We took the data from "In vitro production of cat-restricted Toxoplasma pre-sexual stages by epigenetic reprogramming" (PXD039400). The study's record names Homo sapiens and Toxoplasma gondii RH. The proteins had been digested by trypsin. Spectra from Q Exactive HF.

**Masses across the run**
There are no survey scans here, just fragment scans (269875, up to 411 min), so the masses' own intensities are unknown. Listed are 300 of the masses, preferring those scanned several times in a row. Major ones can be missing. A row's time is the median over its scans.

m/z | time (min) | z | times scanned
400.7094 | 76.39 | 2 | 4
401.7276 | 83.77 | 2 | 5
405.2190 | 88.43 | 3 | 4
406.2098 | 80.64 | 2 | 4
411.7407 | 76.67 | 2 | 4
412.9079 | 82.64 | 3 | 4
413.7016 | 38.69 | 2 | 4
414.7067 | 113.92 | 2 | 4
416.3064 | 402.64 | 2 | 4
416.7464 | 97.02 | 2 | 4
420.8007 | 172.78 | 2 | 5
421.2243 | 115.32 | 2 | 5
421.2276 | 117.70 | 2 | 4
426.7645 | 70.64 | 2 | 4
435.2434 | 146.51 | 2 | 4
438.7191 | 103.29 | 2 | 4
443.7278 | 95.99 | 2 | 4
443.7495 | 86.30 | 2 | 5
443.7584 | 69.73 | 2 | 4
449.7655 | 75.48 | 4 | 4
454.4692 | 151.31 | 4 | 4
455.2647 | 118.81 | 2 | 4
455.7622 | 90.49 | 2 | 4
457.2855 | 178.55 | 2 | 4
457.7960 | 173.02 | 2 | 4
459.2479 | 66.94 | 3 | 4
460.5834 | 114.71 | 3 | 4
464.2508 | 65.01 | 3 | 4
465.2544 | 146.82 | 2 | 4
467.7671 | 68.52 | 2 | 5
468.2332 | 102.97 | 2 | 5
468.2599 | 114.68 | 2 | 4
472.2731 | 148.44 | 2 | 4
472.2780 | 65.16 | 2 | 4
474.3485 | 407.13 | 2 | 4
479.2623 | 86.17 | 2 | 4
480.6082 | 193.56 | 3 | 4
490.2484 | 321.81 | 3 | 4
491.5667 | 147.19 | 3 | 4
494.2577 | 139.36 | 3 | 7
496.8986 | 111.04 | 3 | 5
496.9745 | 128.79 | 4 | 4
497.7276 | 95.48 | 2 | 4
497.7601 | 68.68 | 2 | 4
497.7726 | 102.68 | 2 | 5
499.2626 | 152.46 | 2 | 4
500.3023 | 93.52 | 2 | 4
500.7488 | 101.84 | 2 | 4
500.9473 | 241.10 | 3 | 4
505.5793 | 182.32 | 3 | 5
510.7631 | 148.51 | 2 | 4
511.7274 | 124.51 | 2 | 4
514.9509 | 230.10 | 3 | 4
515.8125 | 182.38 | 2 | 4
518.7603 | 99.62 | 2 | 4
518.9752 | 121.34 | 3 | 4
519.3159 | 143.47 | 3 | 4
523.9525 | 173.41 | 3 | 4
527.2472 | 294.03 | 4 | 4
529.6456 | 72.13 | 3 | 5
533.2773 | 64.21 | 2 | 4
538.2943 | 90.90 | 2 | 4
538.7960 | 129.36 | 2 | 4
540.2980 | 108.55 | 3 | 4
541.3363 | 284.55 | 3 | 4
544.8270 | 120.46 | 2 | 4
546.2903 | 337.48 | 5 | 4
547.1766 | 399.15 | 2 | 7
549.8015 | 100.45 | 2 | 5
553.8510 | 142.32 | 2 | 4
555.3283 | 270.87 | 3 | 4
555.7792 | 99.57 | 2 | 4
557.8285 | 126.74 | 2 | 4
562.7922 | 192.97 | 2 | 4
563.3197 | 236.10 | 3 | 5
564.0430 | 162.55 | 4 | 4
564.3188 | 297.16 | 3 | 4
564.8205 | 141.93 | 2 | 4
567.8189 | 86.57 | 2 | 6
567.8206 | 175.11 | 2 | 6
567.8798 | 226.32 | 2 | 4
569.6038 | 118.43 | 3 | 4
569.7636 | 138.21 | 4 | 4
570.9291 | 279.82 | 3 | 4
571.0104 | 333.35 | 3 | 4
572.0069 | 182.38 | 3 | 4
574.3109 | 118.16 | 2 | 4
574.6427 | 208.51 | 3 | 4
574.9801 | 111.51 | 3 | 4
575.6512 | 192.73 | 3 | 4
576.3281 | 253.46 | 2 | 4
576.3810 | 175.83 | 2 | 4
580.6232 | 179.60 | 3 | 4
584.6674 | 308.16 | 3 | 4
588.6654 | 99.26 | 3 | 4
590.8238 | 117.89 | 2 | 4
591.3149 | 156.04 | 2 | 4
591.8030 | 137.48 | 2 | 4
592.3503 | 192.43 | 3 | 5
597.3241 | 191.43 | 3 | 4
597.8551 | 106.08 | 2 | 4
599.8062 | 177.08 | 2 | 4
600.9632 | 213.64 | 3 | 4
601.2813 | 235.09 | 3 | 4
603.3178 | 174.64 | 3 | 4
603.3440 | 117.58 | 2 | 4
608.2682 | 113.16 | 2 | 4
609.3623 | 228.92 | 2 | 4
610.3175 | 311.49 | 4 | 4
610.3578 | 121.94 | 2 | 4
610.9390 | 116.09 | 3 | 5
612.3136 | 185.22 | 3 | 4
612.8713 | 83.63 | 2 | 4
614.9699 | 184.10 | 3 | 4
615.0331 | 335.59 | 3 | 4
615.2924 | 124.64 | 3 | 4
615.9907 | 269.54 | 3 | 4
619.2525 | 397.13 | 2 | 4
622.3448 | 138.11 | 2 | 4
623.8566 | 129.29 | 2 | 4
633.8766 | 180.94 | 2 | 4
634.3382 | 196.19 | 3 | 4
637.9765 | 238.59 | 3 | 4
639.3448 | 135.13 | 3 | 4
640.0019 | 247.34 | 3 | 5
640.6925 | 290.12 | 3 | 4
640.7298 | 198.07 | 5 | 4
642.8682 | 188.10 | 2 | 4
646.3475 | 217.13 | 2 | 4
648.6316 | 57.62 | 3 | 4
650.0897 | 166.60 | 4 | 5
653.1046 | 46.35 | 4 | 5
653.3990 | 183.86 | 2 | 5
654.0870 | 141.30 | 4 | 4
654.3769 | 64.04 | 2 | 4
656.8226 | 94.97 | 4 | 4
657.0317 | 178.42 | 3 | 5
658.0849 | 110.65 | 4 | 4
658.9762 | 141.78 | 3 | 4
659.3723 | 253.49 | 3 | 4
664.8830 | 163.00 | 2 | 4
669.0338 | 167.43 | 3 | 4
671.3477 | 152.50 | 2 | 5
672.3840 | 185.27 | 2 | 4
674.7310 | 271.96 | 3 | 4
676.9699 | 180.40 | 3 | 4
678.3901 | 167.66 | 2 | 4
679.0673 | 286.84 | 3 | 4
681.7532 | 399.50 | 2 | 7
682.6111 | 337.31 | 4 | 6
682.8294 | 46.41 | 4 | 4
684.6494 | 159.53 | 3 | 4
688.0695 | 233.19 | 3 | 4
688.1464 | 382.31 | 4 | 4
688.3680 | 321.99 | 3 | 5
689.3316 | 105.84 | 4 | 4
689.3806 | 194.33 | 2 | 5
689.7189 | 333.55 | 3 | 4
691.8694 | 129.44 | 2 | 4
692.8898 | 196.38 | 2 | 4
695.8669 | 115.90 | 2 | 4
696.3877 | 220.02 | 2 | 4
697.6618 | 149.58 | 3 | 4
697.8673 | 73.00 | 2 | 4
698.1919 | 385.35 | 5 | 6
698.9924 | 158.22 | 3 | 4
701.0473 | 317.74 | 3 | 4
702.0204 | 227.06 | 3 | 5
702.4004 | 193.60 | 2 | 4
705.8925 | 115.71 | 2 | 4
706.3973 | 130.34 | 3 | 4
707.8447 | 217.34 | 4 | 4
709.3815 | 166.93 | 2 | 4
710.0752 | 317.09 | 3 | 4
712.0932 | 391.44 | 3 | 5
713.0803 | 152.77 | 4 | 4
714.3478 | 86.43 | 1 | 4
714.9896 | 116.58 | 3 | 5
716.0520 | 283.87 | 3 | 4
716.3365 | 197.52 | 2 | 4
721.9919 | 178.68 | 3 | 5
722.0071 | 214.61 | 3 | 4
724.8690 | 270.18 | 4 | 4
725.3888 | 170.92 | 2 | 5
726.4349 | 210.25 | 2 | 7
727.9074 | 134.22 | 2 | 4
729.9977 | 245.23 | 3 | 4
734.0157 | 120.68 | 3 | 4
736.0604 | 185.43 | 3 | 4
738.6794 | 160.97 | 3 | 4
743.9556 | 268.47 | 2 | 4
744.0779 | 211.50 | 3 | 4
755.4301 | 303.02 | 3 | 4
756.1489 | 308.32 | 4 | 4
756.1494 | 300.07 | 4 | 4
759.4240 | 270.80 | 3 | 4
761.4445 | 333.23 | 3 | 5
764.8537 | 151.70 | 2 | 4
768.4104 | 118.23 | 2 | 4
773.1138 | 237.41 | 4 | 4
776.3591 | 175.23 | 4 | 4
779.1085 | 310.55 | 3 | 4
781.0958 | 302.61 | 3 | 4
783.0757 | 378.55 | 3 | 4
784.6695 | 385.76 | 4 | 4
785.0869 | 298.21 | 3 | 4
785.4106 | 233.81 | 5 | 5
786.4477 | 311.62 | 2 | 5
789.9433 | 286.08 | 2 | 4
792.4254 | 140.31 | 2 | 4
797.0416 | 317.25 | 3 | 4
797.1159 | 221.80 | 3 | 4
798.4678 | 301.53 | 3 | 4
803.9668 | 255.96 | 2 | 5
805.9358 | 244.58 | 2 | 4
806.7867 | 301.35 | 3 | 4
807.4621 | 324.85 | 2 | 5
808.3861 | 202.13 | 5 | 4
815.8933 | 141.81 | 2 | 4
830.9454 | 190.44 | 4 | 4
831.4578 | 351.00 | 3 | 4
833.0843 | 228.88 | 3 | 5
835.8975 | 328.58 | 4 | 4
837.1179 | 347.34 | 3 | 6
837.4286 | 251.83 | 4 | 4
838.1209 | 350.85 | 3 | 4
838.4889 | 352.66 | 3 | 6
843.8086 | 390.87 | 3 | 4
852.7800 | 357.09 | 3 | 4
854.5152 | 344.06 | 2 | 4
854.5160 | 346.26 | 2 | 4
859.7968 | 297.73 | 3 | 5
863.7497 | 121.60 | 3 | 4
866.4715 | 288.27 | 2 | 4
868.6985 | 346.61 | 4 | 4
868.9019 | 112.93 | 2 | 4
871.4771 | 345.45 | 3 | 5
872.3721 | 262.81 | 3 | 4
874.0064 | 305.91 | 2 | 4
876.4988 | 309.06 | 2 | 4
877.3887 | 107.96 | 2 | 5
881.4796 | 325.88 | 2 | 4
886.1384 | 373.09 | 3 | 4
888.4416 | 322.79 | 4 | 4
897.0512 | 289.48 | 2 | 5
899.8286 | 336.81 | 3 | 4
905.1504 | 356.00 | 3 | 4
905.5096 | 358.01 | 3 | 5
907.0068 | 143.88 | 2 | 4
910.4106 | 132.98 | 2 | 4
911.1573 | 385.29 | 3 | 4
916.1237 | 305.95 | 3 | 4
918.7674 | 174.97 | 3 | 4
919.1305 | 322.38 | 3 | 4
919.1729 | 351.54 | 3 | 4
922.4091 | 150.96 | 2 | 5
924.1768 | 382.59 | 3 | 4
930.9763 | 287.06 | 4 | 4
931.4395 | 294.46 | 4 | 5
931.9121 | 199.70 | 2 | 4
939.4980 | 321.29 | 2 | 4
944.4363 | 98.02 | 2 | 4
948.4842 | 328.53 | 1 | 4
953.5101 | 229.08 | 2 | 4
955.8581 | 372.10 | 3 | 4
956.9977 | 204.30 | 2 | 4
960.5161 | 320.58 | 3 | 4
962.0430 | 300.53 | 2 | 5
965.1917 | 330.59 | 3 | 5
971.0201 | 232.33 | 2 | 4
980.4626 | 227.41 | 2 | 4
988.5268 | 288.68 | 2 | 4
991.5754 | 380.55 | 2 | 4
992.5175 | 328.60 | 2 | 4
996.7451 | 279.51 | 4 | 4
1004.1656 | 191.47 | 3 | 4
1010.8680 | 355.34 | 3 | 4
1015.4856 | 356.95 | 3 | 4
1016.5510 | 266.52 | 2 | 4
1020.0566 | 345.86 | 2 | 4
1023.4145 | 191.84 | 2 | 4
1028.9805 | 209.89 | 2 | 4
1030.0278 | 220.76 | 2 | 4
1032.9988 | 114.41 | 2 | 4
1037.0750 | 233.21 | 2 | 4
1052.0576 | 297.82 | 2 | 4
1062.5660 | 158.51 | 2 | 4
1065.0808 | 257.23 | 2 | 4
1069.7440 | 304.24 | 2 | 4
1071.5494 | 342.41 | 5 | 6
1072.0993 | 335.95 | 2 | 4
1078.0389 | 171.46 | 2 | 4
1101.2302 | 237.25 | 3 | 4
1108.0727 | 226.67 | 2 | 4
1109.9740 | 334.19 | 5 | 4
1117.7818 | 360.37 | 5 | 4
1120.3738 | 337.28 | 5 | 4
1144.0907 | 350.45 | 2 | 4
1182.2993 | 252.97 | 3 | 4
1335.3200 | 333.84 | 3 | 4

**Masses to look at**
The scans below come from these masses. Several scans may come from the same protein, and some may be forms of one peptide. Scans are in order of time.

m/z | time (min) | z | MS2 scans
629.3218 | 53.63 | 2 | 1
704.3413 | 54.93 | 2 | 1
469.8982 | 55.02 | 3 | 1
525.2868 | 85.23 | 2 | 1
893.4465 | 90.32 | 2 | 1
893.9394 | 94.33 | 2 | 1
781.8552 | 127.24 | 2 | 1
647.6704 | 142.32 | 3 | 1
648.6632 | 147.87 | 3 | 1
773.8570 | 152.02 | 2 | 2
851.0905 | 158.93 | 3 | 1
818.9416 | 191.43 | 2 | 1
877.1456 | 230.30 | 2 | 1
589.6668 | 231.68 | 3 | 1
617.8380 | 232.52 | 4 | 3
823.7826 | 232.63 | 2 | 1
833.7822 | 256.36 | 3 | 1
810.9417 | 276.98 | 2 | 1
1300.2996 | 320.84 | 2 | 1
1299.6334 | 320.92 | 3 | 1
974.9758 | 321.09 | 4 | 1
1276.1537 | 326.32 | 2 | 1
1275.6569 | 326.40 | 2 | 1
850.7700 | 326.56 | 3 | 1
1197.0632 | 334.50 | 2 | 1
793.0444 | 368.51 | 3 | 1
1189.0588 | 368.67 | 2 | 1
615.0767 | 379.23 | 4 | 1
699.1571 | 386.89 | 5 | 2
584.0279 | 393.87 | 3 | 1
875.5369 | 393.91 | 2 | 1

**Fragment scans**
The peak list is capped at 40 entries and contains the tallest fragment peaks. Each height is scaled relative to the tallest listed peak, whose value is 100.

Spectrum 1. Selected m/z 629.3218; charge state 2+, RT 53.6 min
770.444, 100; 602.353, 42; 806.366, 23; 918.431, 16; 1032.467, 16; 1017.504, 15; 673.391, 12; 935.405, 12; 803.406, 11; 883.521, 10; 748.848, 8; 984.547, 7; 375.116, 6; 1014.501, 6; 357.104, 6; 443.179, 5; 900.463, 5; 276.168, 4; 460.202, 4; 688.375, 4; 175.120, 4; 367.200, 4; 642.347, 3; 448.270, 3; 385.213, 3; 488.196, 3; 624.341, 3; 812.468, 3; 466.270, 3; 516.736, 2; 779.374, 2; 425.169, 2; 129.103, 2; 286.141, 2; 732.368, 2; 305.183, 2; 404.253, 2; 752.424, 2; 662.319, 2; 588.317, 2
Annotated peaks: y3 +SAK 305.183; y4 +V 404.253; y6 +PT 602.353; y7 +A 673.391; y8 +P 770.444; y9 +L 883.521; b4 375.116; b5 +L 488.196; y1-H2O 129.103; b4-H2O 357.104; a5 460.202; int. PAPT 367.200; int. PAPTV 466.270
Rank 1: GDSDLPAPTVSAK
Match probability: 0.99
Other candidates: nothing close

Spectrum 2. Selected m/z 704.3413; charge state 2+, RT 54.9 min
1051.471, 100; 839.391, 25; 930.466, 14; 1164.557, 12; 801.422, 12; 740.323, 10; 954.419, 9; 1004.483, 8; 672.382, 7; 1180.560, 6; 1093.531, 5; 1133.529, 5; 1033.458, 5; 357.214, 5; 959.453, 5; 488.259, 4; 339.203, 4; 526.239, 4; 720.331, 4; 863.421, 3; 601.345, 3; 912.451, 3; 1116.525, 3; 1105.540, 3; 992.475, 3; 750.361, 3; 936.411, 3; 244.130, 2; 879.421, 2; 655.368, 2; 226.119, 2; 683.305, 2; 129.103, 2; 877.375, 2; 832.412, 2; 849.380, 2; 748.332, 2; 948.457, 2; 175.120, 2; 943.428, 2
Annotated peaks: y1 +R 175.120; y5 683.305; y6 +G 740.323; y7 +V 839.391; y8 +D 954.419; y9 +P 1051.471; y9++ 526.239; y10 +L 1164.557; b2 +DK 244.130; b3 +L 357.214; y8-H2O 936.411; y9-H2O 1033.458; b2-H2O 226.119; b3-H2O 339.203
Rank 1: DKLPDVGSEYER
Match probability: 0.99
Other candidates: nothing close

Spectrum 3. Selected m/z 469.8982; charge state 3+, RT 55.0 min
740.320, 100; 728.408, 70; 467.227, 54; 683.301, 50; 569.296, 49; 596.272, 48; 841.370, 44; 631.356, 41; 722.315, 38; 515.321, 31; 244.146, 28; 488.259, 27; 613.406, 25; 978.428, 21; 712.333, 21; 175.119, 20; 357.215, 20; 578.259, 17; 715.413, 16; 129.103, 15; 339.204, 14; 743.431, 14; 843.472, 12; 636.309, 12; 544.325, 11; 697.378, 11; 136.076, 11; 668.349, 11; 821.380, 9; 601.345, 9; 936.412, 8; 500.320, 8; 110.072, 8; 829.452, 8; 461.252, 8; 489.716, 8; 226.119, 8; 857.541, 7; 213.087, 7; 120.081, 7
Same neutral mass as scan 2, in a different charge state and at about the same time. The peaks in common include scan 2's b3, y1, y5 and y6.
Annotated peaks: y1 +R 175.119; y3 +YE 467.227; y4 +E 596.272; y5 +S 683.301; y6 +G 740.320; b3 +DKL 357.215; b5 +PD 569.296; y4-H2O 578.259; y6-H2O 722.315; y7-H2O 821.380; y8-H2O 936.412; b2-H2O 226.119; b3-H2O 339.204; int. PD 213.087; immonium Y 136.076
Rank 1: DKLPDVGSEYER
Match probability: 0.99
Other candidates: nothing close

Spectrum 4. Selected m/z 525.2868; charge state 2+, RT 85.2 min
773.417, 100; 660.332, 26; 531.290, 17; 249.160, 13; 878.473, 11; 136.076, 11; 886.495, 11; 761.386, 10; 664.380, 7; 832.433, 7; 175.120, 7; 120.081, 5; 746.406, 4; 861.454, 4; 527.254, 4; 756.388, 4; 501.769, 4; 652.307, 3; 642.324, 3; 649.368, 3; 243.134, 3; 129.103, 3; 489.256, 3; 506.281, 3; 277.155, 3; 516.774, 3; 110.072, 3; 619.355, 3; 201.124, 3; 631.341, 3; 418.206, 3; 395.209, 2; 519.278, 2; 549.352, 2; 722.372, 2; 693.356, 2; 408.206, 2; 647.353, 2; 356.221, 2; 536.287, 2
Annotated peaks: y1 +R 175.120; y3 +QD 418.206; y4 +L 531.290; y5 +E 660.332; y6 +L 773.417; y7 +I 886.495; b2 +YI 277.155; b4 +LE 519.278; y5-H2O 642.324; y6-NH3 756.388; a2 249.160; parent-NH3++ 516.774; int. LE 243.134; int. ILE 356.221; immonium Y 136.076
Rank 1: YILELQDR
Match probability: 0.99
Other candidates: nothing close

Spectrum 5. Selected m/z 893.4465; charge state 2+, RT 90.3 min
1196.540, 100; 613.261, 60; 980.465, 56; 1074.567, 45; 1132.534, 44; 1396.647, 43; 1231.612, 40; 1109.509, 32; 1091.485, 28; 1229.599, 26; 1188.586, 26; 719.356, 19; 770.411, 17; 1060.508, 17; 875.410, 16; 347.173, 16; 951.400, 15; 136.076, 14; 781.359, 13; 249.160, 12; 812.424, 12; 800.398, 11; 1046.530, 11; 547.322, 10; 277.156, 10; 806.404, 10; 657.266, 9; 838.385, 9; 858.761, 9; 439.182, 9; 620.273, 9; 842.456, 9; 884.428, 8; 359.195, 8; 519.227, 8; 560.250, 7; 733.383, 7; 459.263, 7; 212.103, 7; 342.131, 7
Annotated peaks: y7 719.356; y8 +S 806.404; y10 +SS 980.465; y11 +E 1109.509; y12 +S 1196.540; y14 +SL 1396.647; b2 +YL 277.156; y9-H2O 875.410; y11-H2O 1091.485; b4-H2O 459.263; a2 249.160; parent-H2O++ 884.428; immonium Y 136.076
Rank 1: YLLSLSESSSSQSNGVK
Match probability: 0.90
Other candidates: nothing close

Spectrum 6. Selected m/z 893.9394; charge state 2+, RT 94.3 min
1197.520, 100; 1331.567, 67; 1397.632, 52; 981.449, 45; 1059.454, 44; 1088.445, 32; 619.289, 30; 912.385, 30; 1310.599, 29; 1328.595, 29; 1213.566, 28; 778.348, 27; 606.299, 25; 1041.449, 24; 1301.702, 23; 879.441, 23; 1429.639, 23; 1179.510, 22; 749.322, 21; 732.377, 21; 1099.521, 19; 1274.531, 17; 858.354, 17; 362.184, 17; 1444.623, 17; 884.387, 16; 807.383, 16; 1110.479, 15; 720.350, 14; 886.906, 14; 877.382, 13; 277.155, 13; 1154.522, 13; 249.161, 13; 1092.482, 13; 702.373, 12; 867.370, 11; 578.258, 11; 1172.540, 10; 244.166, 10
Against scan 5, this peptide measures about 0.99 Da heavier. The peaks in common include that scan's b2. Shifted by that mass: that scan's y7 to 720.350, y8 to 807.383, y10 to 981.449, y11 to 1110.479, y12 to 1197.520.
Annotated peaks: y7 720.350; y8 +S 807.383; y10 +SS 981.449; y11 +E 1110.479; y12 +S 1197.520; y13 +L 1310.599; y14 +S 1397.632; b2 +YL 277.155; y9-NH3 877.382; y11-H2O 1092.482; y12-H2O 1179.510; a2 249.161
Rank 1: YLLSLSESSSSQSN(+0.98)GVK
Match probability: 0.90
Other candidates: nothing close

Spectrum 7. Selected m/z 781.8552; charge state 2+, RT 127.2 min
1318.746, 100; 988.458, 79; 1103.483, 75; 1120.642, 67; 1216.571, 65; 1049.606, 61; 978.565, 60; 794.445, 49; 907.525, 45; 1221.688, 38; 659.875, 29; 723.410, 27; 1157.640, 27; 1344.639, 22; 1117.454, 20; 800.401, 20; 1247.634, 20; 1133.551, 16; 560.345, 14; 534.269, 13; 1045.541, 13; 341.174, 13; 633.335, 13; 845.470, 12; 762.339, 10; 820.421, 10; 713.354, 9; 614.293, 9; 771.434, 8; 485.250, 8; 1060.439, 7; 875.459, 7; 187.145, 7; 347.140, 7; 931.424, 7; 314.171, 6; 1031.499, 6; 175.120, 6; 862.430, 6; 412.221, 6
Annotated peaks: y1 +R 175.120; y3 +FY 485.250; y4 +E 614.293; y5 +V 713.354; y6 +S 800.401; y7 +M 931.424; y8 +G 988.458; y9 +D 1103.483; y10 +L 1216.571; y11 +Q 1344.639; b3 +M(+15.99)AQ 347.140; b10-H2O 1060.439
Rank 1: M(+15.99)AQLDGMSVEFYR
Match probability: 0.99
Other candidates: nothing close

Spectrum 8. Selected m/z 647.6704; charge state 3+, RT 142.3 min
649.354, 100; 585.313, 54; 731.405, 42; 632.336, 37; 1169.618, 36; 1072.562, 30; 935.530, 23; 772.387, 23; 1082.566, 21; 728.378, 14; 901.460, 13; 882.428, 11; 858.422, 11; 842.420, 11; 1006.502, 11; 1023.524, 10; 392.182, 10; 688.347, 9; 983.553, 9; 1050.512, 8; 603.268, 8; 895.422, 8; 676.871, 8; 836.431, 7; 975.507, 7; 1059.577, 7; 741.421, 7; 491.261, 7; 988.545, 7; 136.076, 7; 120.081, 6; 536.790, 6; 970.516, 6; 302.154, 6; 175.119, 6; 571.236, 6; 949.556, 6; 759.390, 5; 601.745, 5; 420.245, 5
Annotated peaks: y7 632.336; y8 +V 731.405; y11 +GSL 988.545; y12 +A 1059.577; y15++ +PPV 676.871; b9 882.428; y11-H2O 970.516; b6-H2O 571.236
Rank 1: EGSLDSPPVAGSLVGNLSGGK
Match probability: 0.90
Other candidates: nothing close

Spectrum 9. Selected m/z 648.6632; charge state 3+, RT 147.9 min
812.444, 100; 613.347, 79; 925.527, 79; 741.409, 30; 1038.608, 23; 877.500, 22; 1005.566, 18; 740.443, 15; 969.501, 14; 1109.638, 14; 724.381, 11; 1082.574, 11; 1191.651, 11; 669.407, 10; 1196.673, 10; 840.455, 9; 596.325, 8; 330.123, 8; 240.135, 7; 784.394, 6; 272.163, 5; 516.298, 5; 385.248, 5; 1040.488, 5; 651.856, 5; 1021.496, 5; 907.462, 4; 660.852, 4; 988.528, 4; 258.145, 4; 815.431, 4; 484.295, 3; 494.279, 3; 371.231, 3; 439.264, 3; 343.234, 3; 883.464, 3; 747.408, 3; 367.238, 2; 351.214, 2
Annotated peaks: y3 +IPR 385.248; y6 +GNI 669.407; y7 +A 740.443; y8 +H 877.500; y9 +Q 1005.566; y11 +SV 1191.651; y11++ 596.325; y12++ +E 660.852; y9-NH3 988.528; y12-H2O++ 651.856
Rank 1: MSELYESVQHAGNIIPR
Match probability: 0.90
Other candidates: nothing close

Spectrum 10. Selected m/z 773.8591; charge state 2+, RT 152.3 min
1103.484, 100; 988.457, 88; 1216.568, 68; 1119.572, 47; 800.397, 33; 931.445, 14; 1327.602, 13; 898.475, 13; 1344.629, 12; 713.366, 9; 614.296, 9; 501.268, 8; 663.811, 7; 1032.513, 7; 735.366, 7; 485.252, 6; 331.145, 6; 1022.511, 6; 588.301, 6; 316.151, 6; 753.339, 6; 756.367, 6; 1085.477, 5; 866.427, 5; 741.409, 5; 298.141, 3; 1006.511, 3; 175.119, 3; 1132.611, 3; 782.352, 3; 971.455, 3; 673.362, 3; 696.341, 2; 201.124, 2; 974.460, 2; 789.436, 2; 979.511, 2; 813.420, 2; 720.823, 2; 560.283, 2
Compared with scan 7, the neutral mass is about 15.99 Da lighter. The peaks in common include scan 7's y4, y5, y6, y7, y8, y9, y10 and y11. Moved by the same mass: scan 7's b3 to 331.145.
Annotated peaks: y1 +R 175.119; y3 +FY 485.252; y4 +E 614.296; y5 +V 713.366; y6 +S 800.397; y7 +M 931.445; y8 +G 988.457; y9 +D 1103.484; y10 +L 1216.568; y11 +Q 1344.629; b3 +MAQ 331.145; y5-NH3 696.341; y9-H2O 1085.477; y11-NH3 1327.602; y11-H2O++ 663.811; int. SVE-H2O 298.141; int. SVE 316.151
Rank 1: MAQLDGMSVEFYR
Match probability: 0.99
Other candidates: nothing close

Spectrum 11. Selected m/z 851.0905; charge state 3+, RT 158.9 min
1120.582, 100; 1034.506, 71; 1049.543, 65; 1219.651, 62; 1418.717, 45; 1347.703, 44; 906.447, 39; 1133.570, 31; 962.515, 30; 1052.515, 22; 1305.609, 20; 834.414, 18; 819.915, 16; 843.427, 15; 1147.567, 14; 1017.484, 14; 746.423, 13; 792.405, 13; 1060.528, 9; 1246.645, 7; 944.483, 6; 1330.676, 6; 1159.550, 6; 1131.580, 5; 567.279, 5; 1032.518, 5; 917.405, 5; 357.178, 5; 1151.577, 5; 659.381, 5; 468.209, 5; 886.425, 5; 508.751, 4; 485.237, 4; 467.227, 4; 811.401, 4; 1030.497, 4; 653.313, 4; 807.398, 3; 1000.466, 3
Annotated peaks: y6 659.381; y7 +S 746.423; y8 +C(+57.02) 906.447; y9 +Q 1034.506; y10 +V 1133.570; y10++ 567.279; y11 +L 1246.645; b11 1305.609; b11++ 653.313; y9-NH3 1017.484; y9-H2O++ 508.751; b10-H2O 1159.550
Rank 1: IFQFVHGSC(+57.02)TQLVQC(+57.02)SAQTALR
Match probability: 0.90
Other candidates: nothing close

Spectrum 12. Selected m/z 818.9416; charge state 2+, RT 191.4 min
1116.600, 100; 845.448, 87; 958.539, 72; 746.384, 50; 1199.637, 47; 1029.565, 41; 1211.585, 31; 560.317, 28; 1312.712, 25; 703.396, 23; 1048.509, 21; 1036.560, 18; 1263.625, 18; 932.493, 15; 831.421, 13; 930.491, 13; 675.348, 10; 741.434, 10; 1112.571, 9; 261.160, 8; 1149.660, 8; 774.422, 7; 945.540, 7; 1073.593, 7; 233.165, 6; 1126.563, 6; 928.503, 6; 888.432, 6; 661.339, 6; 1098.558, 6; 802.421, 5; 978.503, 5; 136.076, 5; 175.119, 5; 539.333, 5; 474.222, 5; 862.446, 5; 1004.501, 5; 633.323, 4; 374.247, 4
Annotated peaks: y1 +R 175.119; y5 560.317; y6 +D 675.348; y7 +A 746.384; y8 +V 845.448; y9 +I 958.539; y10 +A 1029.565; y11 +S 1116.600; y12 +M(+15.99) 1263.625; b2 +LF 261.160; b3 +L 374.247; y12-CH4SO 1199.637; b6-H2O 661.339; b7-H2O 774.422; a2 233.165
Rank 1: LFLM(+15.99)SAIVADSANLR
Match probability: 0.99
Other candidates: nothing close

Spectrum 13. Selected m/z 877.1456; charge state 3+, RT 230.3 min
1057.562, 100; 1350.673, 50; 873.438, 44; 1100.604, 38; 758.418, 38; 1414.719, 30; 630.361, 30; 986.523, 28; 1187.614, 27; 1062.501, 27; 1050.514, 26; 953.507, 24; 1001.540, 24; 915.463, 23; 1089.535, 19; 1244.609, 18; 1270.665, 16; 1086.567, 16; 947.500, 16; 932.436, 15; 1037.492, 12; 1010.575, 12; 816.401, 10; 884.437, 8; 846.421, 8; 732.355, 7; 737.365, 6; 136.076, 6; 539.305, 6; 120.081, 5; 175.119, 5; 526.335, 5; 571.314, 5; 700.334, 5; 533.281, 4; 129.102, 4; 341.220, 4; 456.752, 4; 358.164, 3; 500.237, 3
Annotated peaks: y1 +R 175.119; y6 630.361; y7 +Q 758.418; y8 +D 873.438; y9 +L 986.523; y10 +A 1057.562; y12 +NV 1270.665; y14 +GS 1414.719; b5 526.335; b10 1001.540; b11 +V 1100.604; b9-H2O++ 456.752
Rank 1: KQVAVSMVSAVLGSNVALDQPSALSR at M+2
Match probability: 0.90
Other candidates: nothing close

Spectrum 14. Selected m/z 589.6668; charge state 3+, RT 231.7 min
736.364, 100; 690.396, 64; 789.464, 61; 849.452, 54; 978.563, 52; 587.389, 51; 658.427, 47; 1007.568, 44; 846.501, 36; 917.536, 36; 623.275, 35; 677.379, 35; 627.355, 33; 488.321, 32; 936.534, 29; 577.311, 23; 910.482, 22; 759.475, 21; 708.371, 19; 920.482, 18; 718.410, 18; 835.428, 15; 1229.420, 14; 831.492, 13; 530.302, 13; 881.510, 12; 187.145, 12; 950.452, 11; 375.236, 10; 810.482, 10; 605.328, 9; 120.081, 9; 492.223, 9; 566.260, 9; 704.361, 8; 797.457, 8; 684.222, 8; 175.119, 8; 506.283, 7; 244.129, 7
Annotated peaks: y1 +R 175.119; y3 +LS 375.236; y4 +L 488.321; y5 +V 587.389; y6 +A 658.427; y7 +T 759.475; y8 +S 846.501; y9 +A 917.536; b5 566.260; b6 +G 623.275; b7 +I 736.364; b8 +L 849.452; b9 +A 920.482; a7 708.371
Rank 1: VDHVDGILASTAVLLSR at M+1
Match probability: 0.99
Other candidates: nothing close

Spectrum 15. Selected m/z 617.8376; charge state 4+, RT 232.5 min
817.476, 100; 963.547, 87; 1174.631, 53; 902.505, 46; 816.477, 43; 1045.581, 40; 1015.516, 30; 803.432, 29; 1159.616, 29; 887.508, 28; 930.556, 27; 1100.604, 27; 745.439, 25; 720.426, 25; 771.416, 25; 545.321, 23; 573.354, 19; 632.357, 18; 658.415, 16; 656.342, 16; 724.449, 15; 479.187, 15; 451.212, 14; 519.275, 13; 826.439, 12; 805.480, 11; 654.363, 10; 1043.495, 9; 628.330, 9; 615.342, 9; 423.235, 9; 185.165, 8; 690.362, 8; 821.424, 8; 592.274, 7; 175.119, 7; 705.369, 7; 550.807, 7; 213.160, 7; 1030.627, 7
Annotated peaks: y1 +R 175.119; y4 +C(+57.02)IA 519.275; y5 +L 632.357; y6 +L 745.439; y7 +A 816.477; y8 +F 963.547; y9 +H 1100.604; y9++ 550.807; y14++ 821.424; b2 +LV 213.160; b11++ 628.330; a2 185.165
Rank 1: LVHLLHNPDTDLHFALLC(+57.02)IAR
Match probability: 0.99
Other candidates: nothing close

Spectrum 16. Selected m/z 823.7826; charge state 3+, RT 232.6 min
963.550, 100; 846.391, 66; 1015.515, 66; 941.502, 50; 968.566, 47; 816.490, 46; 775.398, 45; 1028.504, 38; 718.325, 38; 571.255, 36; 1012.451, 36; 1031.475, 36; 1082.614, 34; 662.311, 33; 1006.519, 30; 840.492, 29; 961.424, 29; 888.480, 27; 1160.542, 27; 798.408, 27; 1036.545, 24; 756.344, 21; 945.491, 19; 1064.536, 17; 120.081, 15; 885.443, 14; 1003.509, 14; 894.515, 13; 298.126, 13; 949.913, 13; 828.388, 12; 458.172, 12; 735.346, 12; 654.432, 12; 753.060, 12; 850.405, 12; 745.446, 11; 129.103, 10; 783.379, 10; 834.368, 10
Annotated peaks: y6 745.446; y7 +A 816.490; y8 +F 963.550; y17++ 1003.509; immonium F 120.081
Rank 1: LVHLLHNPDTDLHFALLC(+57.02)IAR at M+1
Match probability: 0.60
Other candidates: nothing close

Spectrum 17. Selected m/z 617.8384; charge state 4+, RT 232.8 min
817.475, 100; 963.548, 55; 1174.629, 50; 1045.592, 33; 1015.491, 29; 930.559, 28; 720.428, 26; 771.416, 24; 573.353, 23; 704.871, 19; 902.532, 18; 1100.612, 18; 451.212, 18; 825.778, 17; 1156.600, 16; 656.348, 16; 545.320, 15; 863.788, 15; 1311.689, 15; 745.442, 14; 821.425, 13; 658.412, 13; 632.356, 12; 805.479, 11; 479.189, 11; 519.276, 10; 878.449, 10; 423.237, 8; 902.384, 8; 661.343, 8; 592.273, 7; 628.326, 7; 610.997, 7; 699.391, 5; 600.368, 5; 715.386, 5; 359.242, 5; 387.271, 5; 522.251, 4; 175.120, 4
The same precursor as scan 15 and at about the same time. The peaks in common include scan 15's b11++, y1, y4, y5, y6, y8, y9 and y14++.
Annotated peaks: y1 +R 175.120; y3 +IA 359.242; y4 +C(+57.02) 519.276; y5 +L 632.356; y6 +L 745.442; y8 +FA 963.548; y9 +H 1100.612; y12++ +TDL 715.386; y14++ +PD 821.425; y15++ +N 878.449; b11++ 628.326; y11-NH3 1311.689; y11-NH3++ 656.348
Rank 1: LVHLLHNPDTDLHFALLC(+57.02)IAR
Match probability: 0.99
Other candidates: nothing close

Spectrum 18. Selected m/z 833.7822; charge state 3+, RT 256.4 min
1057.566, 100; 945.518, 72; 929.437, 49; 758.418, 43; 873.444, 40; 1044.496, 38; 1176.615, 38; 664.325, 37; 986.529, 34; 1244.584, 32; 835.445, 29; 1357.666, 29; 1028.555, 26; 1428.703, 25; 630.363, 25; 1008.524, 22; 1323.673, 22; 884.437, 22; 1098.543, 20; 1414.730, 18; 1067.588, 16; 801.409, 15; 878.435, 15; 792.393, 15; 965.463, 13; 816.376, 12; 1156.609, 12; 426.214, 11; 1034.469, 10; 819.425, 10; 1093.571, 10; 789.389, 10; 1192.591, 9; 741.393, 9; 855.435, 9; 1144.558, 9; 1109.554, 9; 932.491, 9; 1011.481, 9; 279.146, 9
Annotated peaks: y6 630.363; y7 +Q 758.418; y9 +LD 986.529; y10 +A 1057.566; y14 1414.730; b9 873.444; y7-NH3 741.393; b9-H2O 855.435; b11-H2O 1067.588
Rank 1: QVAVSMVSAVLGSNVALDQPSALSR
Match probability: 0.90
Other candidates: nothing close

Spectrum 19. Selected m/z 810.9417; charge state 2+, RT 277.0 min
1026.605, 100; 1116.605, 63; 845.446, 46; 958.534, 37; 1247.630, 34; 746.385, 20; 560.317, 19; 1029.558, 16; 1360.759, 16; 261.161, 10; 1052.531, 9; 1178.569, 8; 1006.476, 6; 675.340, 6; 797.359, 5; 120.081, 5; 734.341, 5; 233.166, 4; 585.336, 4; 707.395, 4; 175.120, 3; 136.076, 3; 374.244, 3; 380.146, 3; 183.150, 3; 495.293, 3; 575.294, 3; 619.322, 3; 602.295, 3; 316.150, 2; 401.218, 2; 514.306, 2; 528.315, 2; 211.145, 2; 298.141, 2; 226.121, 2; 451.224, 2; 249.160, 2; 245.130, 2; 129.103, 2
Against scan 12, this peptide measures about 16.00 Da lighter. Recurring here: scan 12's y1, y5, y6, y7, y8, y9, y10 and y11. Moved by the same mass: that scan's y12 to 1247.630.
Annotated peaks: y1 +R 175.120; y5 560.317; y6 +D 675.340; y7 +A 746.385; y8 +V 845.446; y9 +I 958.534; y10 +A 1029.558; y11 +S 1116.605; y12 +M 1247.630; b2 +LF 261.161; b3 +L 374.244; a2 233.166; int. LM 245.130; immonium F 120.081
Rank 1: LFLMSAIVADSANLR
Match probability: 0.99
Other candidates: nothing close

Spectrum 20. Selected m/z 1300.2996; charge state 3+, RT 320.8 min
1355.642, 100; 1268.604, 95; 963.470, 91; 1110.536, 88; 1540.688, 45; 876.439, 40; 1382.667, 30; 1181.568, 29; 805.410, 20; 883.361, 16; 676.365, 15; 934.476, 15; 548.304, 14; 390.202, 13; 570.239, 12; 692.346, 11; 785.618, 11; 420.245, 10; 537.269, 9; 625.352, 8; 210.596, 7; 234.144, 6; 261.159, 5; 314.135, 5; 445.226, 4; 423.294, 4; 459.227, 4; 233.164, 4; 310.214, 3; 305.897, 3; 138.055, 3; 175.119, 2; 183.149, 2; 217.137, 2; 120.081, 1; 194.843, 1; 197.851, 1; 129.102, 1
Annotated peaks: y2 +SK 234.144; y4 +SV 420.245; y5 +Q 548.304; y6 +Q 676.365; y7 +E 805.410; y8 +A 876.439; y9 +S 963.470; y10 +F 1110.536; y11 +A 1181.568; y12 +S 1268.604; y13 +S 1355.642; b2 +FL 261.159; b3 +E 390.202; b4 +F 537.269; y1-H2O 129.102; a2 233.164; int. PLV 310.214; int. PDT 314.135; int. PLVL 423.294; int. PLDED 570.239; immonium F 120.081
Rank 1: FLEFISPLVLDAPDTPLDEDEGGASSAFSAEQQSVSK at M+2
Match probability: 0.90
Other candidates: nothing close

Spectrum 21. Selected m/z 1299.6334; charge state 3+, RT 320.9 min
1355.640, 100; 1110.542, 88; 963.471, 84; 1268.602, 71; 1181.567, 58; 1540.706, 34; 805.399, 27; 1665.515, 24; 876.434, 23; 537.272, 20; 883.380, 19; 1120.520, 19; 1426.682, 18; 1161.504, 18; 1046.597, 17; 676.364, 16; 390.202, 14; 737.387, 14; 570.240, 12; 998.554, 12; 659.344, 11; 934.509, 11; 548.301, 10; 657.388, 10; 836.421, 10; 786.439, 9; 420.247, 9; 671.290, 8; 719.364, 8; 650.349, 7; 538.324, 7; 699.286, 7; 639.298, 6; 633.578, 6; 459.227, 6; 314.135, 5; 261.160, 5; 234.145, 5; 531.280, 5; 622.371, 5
Annotated peaks: y2 +SK 234.145; y4 +SV 420.247; y5 +Q 548.301; y6 +Q 676.364; y7 +E 805.399; y8 +A 876.434; y9 +S 963.471; y10 +F 1110.542; y11 +A 1181.567; y12 +S 1268.602; y13 +S 1355.640; y14 +A 1426.682; y16 +GG 1540.706; b2 +FL 261.160; b3 +E 390.202; b4 +F 537.272; b5 +I 650.349; b6 +S 737.387; b9 +PLV 1046.597; y5-NH3 531.280; y6-NH3 659.344; y23-H2O++ 1161.504; b6-H2O 719.364; int. PDT 314.135; int. PLVLD 538.324; int. PLDED 570.240; int. PDTPLD 639.298; int. PLDEDE 699.286
Rank 1: FLEFISPLVLDAPDTPLDEDEGGASSAFSAEQQSVSK
Match probability: 0.99
Other candidates: nothing close

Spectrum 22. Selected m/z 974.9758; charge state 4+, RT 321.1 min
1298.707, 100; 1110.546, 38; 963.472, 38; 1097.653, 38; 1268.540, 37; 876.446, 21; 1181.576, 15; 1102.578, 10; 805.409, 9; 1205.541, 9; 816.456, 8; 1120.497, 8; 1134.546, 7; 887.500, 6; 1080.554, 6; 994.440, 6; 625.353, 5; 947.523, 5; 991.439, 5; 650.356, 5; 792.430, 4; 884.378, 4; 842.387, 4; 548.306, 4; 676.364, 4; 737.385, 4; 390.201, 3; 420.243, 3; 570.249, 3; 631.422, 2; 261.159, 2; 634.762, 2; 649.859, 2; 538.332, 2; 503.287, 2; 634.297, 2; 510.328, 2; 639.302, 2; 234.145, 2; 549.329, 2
The same neutral mass as scan 21, in a different charge state and at about the same time. The peaks in common include that scan's y4, y5, y6, y7, y8, y9, y10 and y11.
Annotated peaks: y2 +SK 234.145; y4 +SV 420.243; y5 +Q 548.306; y6 +Q 676.364; y7 +E 805.409; y8 +A 876.446; y9 +S 963.472; y10 +F 1110.546; y11 +A 1181.576; b2 +FL 261.159; b3 +E 390.201; b5 +FI 650.356; b6 +S 737.385; b8 +PL 947.523; y18-NH3++ 884.378; int. LEFI 503.287; int. PDTPLD 639.302
Rank 1: FLEFISPLVLDAPDTPLDEDEGGASSAFSAEQQSVSK
Match probability: 0.90
Other candidates: nothing close

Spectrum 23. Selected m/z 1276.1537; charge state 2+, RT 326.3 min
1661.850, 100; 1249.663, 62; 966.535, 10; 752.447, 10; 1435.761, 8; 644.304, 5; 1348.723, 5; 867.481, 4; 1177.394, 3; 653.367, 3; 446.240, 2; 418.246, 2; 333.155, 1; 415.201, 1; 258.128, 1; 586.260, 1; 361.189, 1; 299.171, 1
Annotated peaks: y5 653.367; y6 +V 752.447; y7 +D 867.481; y8 +V 966.535; y11 +PAD 1249.663; y12 +V 1348.723; y13 +S 1435.761; y15 +PE 1661.850; b3 +LAN 299.171; b4 +F 446.240; y3-NH3 418.246; int. ANF 333.155; int. NFV 361.189
Rank 1: LANFVQSEPESVPADVDVFALFR at M+1
Match probability: 0.90
Other candidates: nothing close

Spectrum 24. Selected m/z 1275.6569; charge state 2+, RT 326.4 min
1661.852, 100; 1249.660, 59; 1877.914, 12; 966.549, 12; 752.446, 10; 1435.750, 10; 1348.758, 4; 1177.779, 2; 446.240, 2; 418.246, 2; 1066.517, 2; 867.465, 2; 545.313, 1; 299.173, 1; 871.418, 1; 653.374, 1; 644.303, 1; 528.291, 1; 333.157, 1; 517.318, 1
Annotated peaks: y5 653.374; y6 +V 752.446; y7 +D 867.465; y8 +V 966.549; y11 +PAD 1249.660; y13 +SV 1435.750; y15 +PE 1661.852; y17 +SE 1877.914; b3 +LAN 299.173; b4 +F 446.240; b5 +V 545.313; y3-NH3 418.246; b5-NH3 528.291; b8-H2O 871.418; int. ANF 333.157
Rank 1: LANFVQSEPESVPADVDVFALFR
Match probability: 0.99
Other candidates: nothing close

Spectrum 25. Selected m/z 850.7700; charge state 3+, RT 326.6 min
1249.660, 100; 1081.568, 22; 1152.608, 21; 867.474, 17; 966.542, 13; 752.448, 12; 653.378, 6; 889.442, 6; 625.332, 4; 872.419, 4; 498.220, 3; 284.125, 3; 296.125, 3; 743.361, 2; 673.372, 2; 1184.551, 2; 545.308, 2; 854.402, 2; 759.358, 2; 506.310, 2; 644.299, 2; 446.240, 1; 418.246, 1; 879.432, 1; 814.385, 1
Same neutral mass as scan 24, at another charge and at about the same time. Recurring here: that scan's b4, b5, y5, y6, y7, y8 and y11.
Annotated peaks: y4 506.310; y5 +F 653.378; y6 +V 752.448; y7 +D 867.474; y8 +V 966.542; y9 +D 1081.568; y10 +A 1152.608; y11 +P 1249.660; y11++ 625.332; b4 446.240; b5 +V 545.308; b6 +Q 673.372; b8 +SE 889.442; y3-NH3 418.246; b8-NH3 872.419; b11-H2O 1184.551; int. PAD 284.125; int. PADVD 498.220
Rank 1: LANFVQSEPESVPADVDVFALFR
Match probability: 0.99
Other candidates: nothing close

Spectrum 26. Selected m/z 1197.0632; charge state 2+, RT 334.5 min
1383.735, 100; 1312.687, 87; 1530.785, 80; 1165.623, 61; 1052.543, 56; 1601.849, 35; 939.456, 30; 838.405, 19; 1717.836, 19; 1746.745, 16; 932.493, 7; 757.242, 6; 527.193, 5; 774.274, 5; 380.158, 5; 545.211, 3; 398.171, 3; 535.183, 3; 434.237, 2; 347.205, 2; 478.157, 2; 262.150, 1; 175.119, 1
Annotated peaks: y1 +R 175.119; y3 +AT 347.205; y7 838.405; y8 +T 939.456; y9 +L 1052.543; y10 +L 1165.623; y11 +F 1312.687; y12 +A 1383.735; y13 +F 1530.785; y14 +A 1601.849; b5-H2O 398.171; b6-H2O 545.211; b8-H2O 774.274
Rank 1: EGAGTM(+15.99)NDAFAFLLTNFTEATR
Match probability: 0.90
Other candidates: nothing close

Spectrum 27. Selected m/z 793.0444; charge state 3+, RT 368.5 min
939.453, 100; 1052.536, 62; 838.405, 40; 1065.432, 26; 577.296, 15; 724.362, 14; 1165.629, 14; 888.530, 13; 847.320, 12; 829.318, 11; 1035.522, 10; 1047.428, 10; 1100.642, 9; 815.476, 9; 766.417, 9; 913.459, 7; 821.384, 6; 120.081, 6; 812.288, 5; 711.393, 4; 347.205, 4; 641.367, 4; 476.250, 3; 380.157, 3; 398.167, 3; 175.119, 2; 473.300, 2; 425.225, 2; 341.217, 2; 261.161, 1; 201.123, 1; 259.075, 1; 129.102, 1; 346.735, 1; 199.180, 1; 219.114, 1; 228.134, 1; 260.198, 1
Relative to scan 26, the neutral mass is about 16.00 Da lighter. The peaks in common include that scan's y1, y3, y7, y8, y9 and y10.
Annotated peaks: y1 +R 175.119; y3 +AT 347.205; y4 +E 476.250; y5 +T 577.296; y6 +F 724.362; y7 +N 838.405; y8 +T 939.453; y9 +L 1052.536; y10 +L 1165.629; b9 847.320; b11 +FA 1065.432; y7-NH3 821.384; y9-NH3 1035.522; b5-H2O 398.167; b9-H2O 829.318; b11-H2O 1047.428; int. AF 219.114; int. FL 261.161; immonium F 120.081
Rank 1: EGAGTMNDAFAFLLTNFTEATR
Match probability: 0.99
Other candidates: nothing close

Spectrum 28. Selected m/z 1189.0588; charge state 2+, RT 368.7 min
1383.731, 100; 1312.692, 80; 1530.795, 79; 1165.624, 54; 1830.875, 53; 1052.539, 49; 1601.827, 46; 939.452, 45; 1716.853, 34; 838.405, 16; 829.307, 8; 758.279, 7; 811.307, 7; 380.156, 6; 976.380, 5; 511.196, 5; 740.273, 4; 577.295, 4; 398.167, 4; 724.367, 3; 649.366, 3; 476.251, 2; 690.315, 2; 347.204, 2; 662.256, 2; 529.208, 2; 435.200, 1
Same neutral mass as scan 27, in a different charge state and at about the same time. The peaks in common include that scan's y3, y4, y5, y6, y7, y8, y9 and y10.
Annotated peaks: y3 +ATR 347.204; y4 +E 476.251; y5 +T 577.295; y6 +F 724.367; y7 +N 838.405; y8 +T 939.452; y9 +L 1052.539; y10 +L 1165.624; y11 +F 1312.692; y12 +A 1383.731; y13 +F 1530.795; y14 +A 1601.827; y15 +D 1716.853; b5-H2O 398.167; b6-H2O 529.208; b8-H2O 758.279; b9-H2O 829.307; b10-H2O 976.380
Rank 1: EGAGTMNDAFAFLLTNFTEATR
Match probability: 0.99
Other candidates: nothing close

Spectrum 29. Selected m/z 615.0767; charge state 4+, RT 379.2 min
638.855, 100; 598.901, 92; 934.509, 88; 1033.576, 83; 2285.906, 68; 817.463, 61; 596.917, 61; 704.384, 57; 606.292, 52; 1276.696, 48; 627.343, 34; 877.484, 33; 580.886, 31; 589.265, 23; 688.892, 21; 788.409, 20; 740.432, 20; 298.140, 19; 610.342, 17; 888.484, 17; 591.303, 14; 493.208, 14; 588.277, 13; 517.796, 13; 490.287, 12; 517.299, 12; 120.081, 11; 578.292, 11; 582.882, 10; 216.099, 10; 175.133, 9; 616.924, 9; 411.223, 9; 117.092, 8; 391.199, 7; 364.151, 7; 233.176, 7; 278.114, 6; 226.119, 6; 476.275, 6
Annotated peaks: y4 490.287; y5 +H 627.343; y6 +I 740.432; y7 +H 877.484; y8 +G 934.509; y9 +V 1033.576; y9++ 517.299; y11++ +SV 610.342; y12 +G 1276.696; y12++ 638.855; b2 +SQ 216.099; b4 +YN 493.208; b5 +L 606.292; b5-H2O 588.277; b5-NH3 589.265; b7-H2O 788.409; a5 578.292; int. YN 278.114; int. SEF 364.151; int. YNL 391.199; immonium F 120.081; y9++ isotope 517.796
Rank 1: SQYNLISEFVGSVVGHIHTLEK
Match probability: 0.99
Other candidates: nothing close

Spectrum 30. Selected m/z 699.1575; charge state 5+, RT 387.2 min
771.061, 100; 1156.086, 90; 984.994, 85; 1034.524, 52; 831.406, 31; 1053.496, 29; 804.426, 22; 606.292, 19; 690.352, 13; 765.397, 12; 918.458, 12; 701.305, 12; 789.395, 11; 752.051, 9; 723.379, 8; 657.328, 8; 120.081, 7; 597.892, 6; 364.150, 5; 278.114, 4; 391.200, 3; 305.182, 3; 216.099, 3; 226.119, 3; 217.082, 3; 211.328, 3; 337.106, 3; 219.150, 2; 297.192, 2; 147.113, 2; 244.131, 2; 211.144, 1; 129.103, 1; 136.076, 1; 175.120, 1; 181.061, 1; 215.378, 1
Compared with scan 29, the neutral mass is about 1034.47 Da heavier. The peaks in common include that scan's b2 and b5. Moved by the same mass, divided by the ion's charge: that scan's y9++ to 1034.524 (y18++ here).
Annotated peaks: y1 +K 147.113; y3 +SA 305.182; y9 1053.496; y14++ 831.406; y17++ +GHI 984.994; y18++ +V 1034.524; y20+++ +SV 752.051; b2 +SQ 216.099; b5 +YNL 606.292; b19+++ 690.352; b21++ +LE 1156.086; b21+++ 771.061; y1-H2O 129.103; int. SE 217.082; int. KD 244.131; int. YN 278.114; int. SEF 364.150; int. YNL 391.200; immonium F 120.081; immonium Y 136.076
Rank 1: SQYNLISEFVGSVVGHIHTLEKDNYENISAK
Match probability: 0.90
Other candidates: nothing close

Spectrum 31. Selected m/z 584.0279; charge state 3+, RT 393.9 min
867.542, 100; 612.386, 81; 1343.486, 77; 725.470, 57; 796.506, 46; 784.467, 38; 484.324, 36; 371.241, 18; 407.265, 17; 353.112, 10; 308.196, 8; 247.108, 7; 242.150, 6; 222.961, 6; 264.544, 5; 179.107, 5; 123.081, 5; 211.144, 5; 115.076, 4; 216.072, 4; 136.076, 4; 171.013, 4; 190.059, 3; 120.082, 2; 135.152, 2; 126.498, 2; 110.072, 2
Annotated peaks: y3 +VPR 371.241; y4 +L 484.324; y5 +Q 612.386; y6 +L 725.470; y7 +A 796.506; y8 +A 867.542; b7 784.467; b2-H2O 247.108; int. LP 211.144; int. LQ 242.150; int. LPP 308.196; int. PPLV 407.265; immonium Y 136.076
Rank 1: YTLPPLVVAALQLVPR
Match probability: 0.90
Other candidates: nothing close

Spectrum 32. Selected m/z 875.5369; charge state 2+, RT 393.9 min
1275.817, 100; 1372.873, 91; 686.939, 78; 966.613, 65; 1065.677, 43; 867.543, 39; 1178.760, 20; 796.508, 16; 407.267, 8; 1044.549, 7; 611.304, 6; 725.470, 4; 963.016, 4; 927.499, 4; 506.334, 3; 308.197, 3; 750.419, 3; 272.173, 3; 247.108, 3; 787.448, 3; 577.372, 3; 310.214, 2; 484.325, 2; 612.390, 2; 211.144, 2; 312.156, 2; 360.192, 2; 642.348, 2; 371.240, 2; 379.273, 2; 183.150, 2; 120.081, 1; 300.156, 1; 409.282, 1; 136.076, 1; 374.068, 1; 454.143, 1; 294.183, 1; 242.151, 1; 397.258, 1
Same neutral mass as scan 31, at another charge and at about the same time. Shared peaks include that scan's y3, y4, y5, y6, y7 and y8.
Annotated peaks: y2 +PR 272.173; y3 +V 371.240; y4 +L 484.325; y5 +Q 612.390; y6 +L 725.470; y7 +A 796.508; y8 +A 867.543; y9 +V 966.613; y10 +V 1065.677; y11 +L 1178.760; y12 +P 1275.817; y13 +P 1372.873; y13++ 686.939; b2-H2O 247.108; b3-H2O 360.192; int. LP-CO 183.150; int. LP 211.144; int. LQ 242.151; int. LPP 308.197; int. PLV 310.214; int. PPLV 407.267; int. PLVV 409.282; int. PPLVV 506.334; int. PPLVVA 577.372; immonium Y 136.076
Rank 1: YTLPPLVVAALQLVPR
Match probability: 0.99
Other candidates: nothing close

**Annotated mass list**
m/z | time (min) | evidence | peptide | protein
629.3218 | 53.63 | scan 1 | GDSDLPAPTVSAK | Vacuolar protein sorting-associated protein 35 (B6KFQ5)
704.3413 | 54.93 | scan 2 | DKLPDVGSEYER | Vacuolar protein sorting-associated protein 35 (B6KFQ5)
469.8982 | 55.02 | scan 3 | DKLPDVGSEYER | Vacuolar protein sorting-associated protein 35 (B6KFQ5)
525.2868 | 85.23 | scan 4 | YILELQDR | Vacuolar protein sorting-associated protein 35 (B6KFQ5)
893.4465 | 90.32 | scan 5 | YLLSLSESSSSQSNGVK | Vacuolar protein sorting-associated protein 35 (B6KFQ5)
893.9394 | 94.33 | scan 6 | YLLSLSESSSSQSN(+0.98)GVK | Vacuolar protein sorting-associated protein 35 (B6KFQ5)
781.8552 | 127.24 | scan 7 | M(+15.99)AQLDGMSVEFYR | Vacuolar protein sorting-associated protein 35 (B6KFQ5)
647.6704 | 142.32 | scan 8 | EGSLDSPPVAGSLVGNLSGGK | Vacuolar protein sorting-associated protein 35 (B6KFQ5)
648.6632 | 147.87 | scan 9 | MSELYESVQHAGNIIPR | Vacuolar protein sorting-associated protein 35 (B6KFQ5)
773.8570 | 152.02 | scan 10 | MAQLDGMSVEFYR | Vacuolar protein sorting-associated protein 35 (B6KFQ5)
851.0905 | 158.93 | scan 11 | IFQFVHGSC(+57.02)TQLVQC(+57.02)SAQTALR | Vacuolar protein sorting-associated protein 35 (B6KFQ5)
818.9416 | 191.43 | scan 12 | LFLM(+15.99)SAIVADSANLR | Vacuolar protein sorting-associated protein 35 (B6KFQ5)
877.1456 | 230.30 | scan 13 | KQVAVSMVSAVLGSNVALDQPSALSR at M+2 | Vacuolar protein sorting-associated protein 35 (B6KFQ5)
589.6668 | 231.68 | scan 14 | VDHVDGILASTAVLLSR at M+1 | Vacuolar protein sorting-associated protein 35 (B6KFQ5)
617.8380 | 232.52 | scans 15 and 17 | LVHLLHNPDTDLHFALLC(+57.02)IAR | Vacuolar protein sorting-associated protein 35 (B6KFQ5)
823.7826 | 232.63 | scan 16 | LVHLLHNPDTDLHFALLC(+57.02)IAR at M+1 (uncertain) | Vacuolar protein sorting-associated protein 35 (B6KFQ5), if the peptide is right
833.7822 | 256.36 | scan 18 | QVAVSMVSAVLGSNVALDQPSALSR | Vacuolar protein sorting-associated protein 35 (B6KFQ5)
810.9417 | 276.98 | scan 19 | LFLMSAIVADSANLR | Vacuolar protein sorting-associated protein 35 (B6KFQ5)
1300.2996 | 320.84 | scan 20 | FLEFISPLVLDAPDTPLDEDEGGASSAFSAEQQSVSK at M+2 | Vacuolar protein sorting-associated protein 35 (B6KFQ5)
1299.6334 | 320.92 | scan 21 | FLEFISPLVLDAPDTPLDEDEGGASSAFSAEQQSVSK | Vacuolar protein sorting-associated protein 35 (B6KFQ5)
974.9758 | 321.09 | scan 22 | FLEFISPLVLDAPDTPLDEDEGGASSAFSAEQQSVSK | Vacuolar protein sorting-associated protein 35 (B6KFQ5)
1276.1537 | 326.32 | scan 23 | LANFVQSEPESVPADVDVFALFR at M+1 | Vacuolar protein sorting-associated protein 35 (B6KFQ5)
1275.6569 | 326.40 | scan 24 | LANFVQSEPESVPADVDVFALFR | Vacuolar protein sorting-associated protein 35 (B6KFQ5)
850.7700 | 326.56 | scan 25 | LANFVQSEPESVPADVDVFALFR | Vacuolar protein sorting-associated protein 35 (B6KFQ5)
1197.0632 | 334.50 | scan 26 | EGAGTM(+15.99)NDAFAFLLTNFTEATR | Vacuolar protein sorting-associated protein 35 (B6KFQ5)
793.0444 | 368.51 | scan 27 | EGAGTMNDAFAFLLTNFTEATR | Vacuolar protein sorting-associated protein 35 (B6KFQ5)
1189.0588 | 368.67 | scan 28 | EGAGTMNDAFAFLLTNFTEATR | Vacuolar protein sorting-associated protein 35 (B6KFQ5)
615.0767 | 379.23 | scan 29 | SQYNLISEFVGSVVGHIHTLEK | Vacuolar protein sorting-associated protein 35 (B6KFQ5)
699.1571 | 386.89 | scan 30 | SQYNLISEFVGSVVGHIHTLEKDNYENISAK | Vacuolar protein sorting-associated protein 35 (B6KFQ5)
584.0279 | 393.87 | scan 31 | YTLPPLVVAALQLVPR | Vacuolar protein sorting-associated protein 35 (B6KFQ5)
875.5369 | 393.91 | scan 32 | YTLPPLVVAALQLVPR | Vacuolar protein sorting-associated protein 35 (B6KFQ5)

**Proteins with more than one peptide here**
- Scans 1, 2, 3, 4, 5, 6, 7, 8, 9, 10, 11, 12, 13, 14, 15, 17, 18, 19, 20, 21, 22, 23, 24, 25, 26, 27, 28, 29, 30, 31 and 32: 19 peptides of Vacuolar protein sorting-associated protein 35 (BN1205_102760, B6KFQ5, Toxoplasma gondii). These scans cover residues 86-102, 154-187, 222-234, 301-323, 325-370, 399-415, 477-560, 573-588, 599-611, 613-649 and 678-708 of its 852 residues. Scan 16 may belong here too.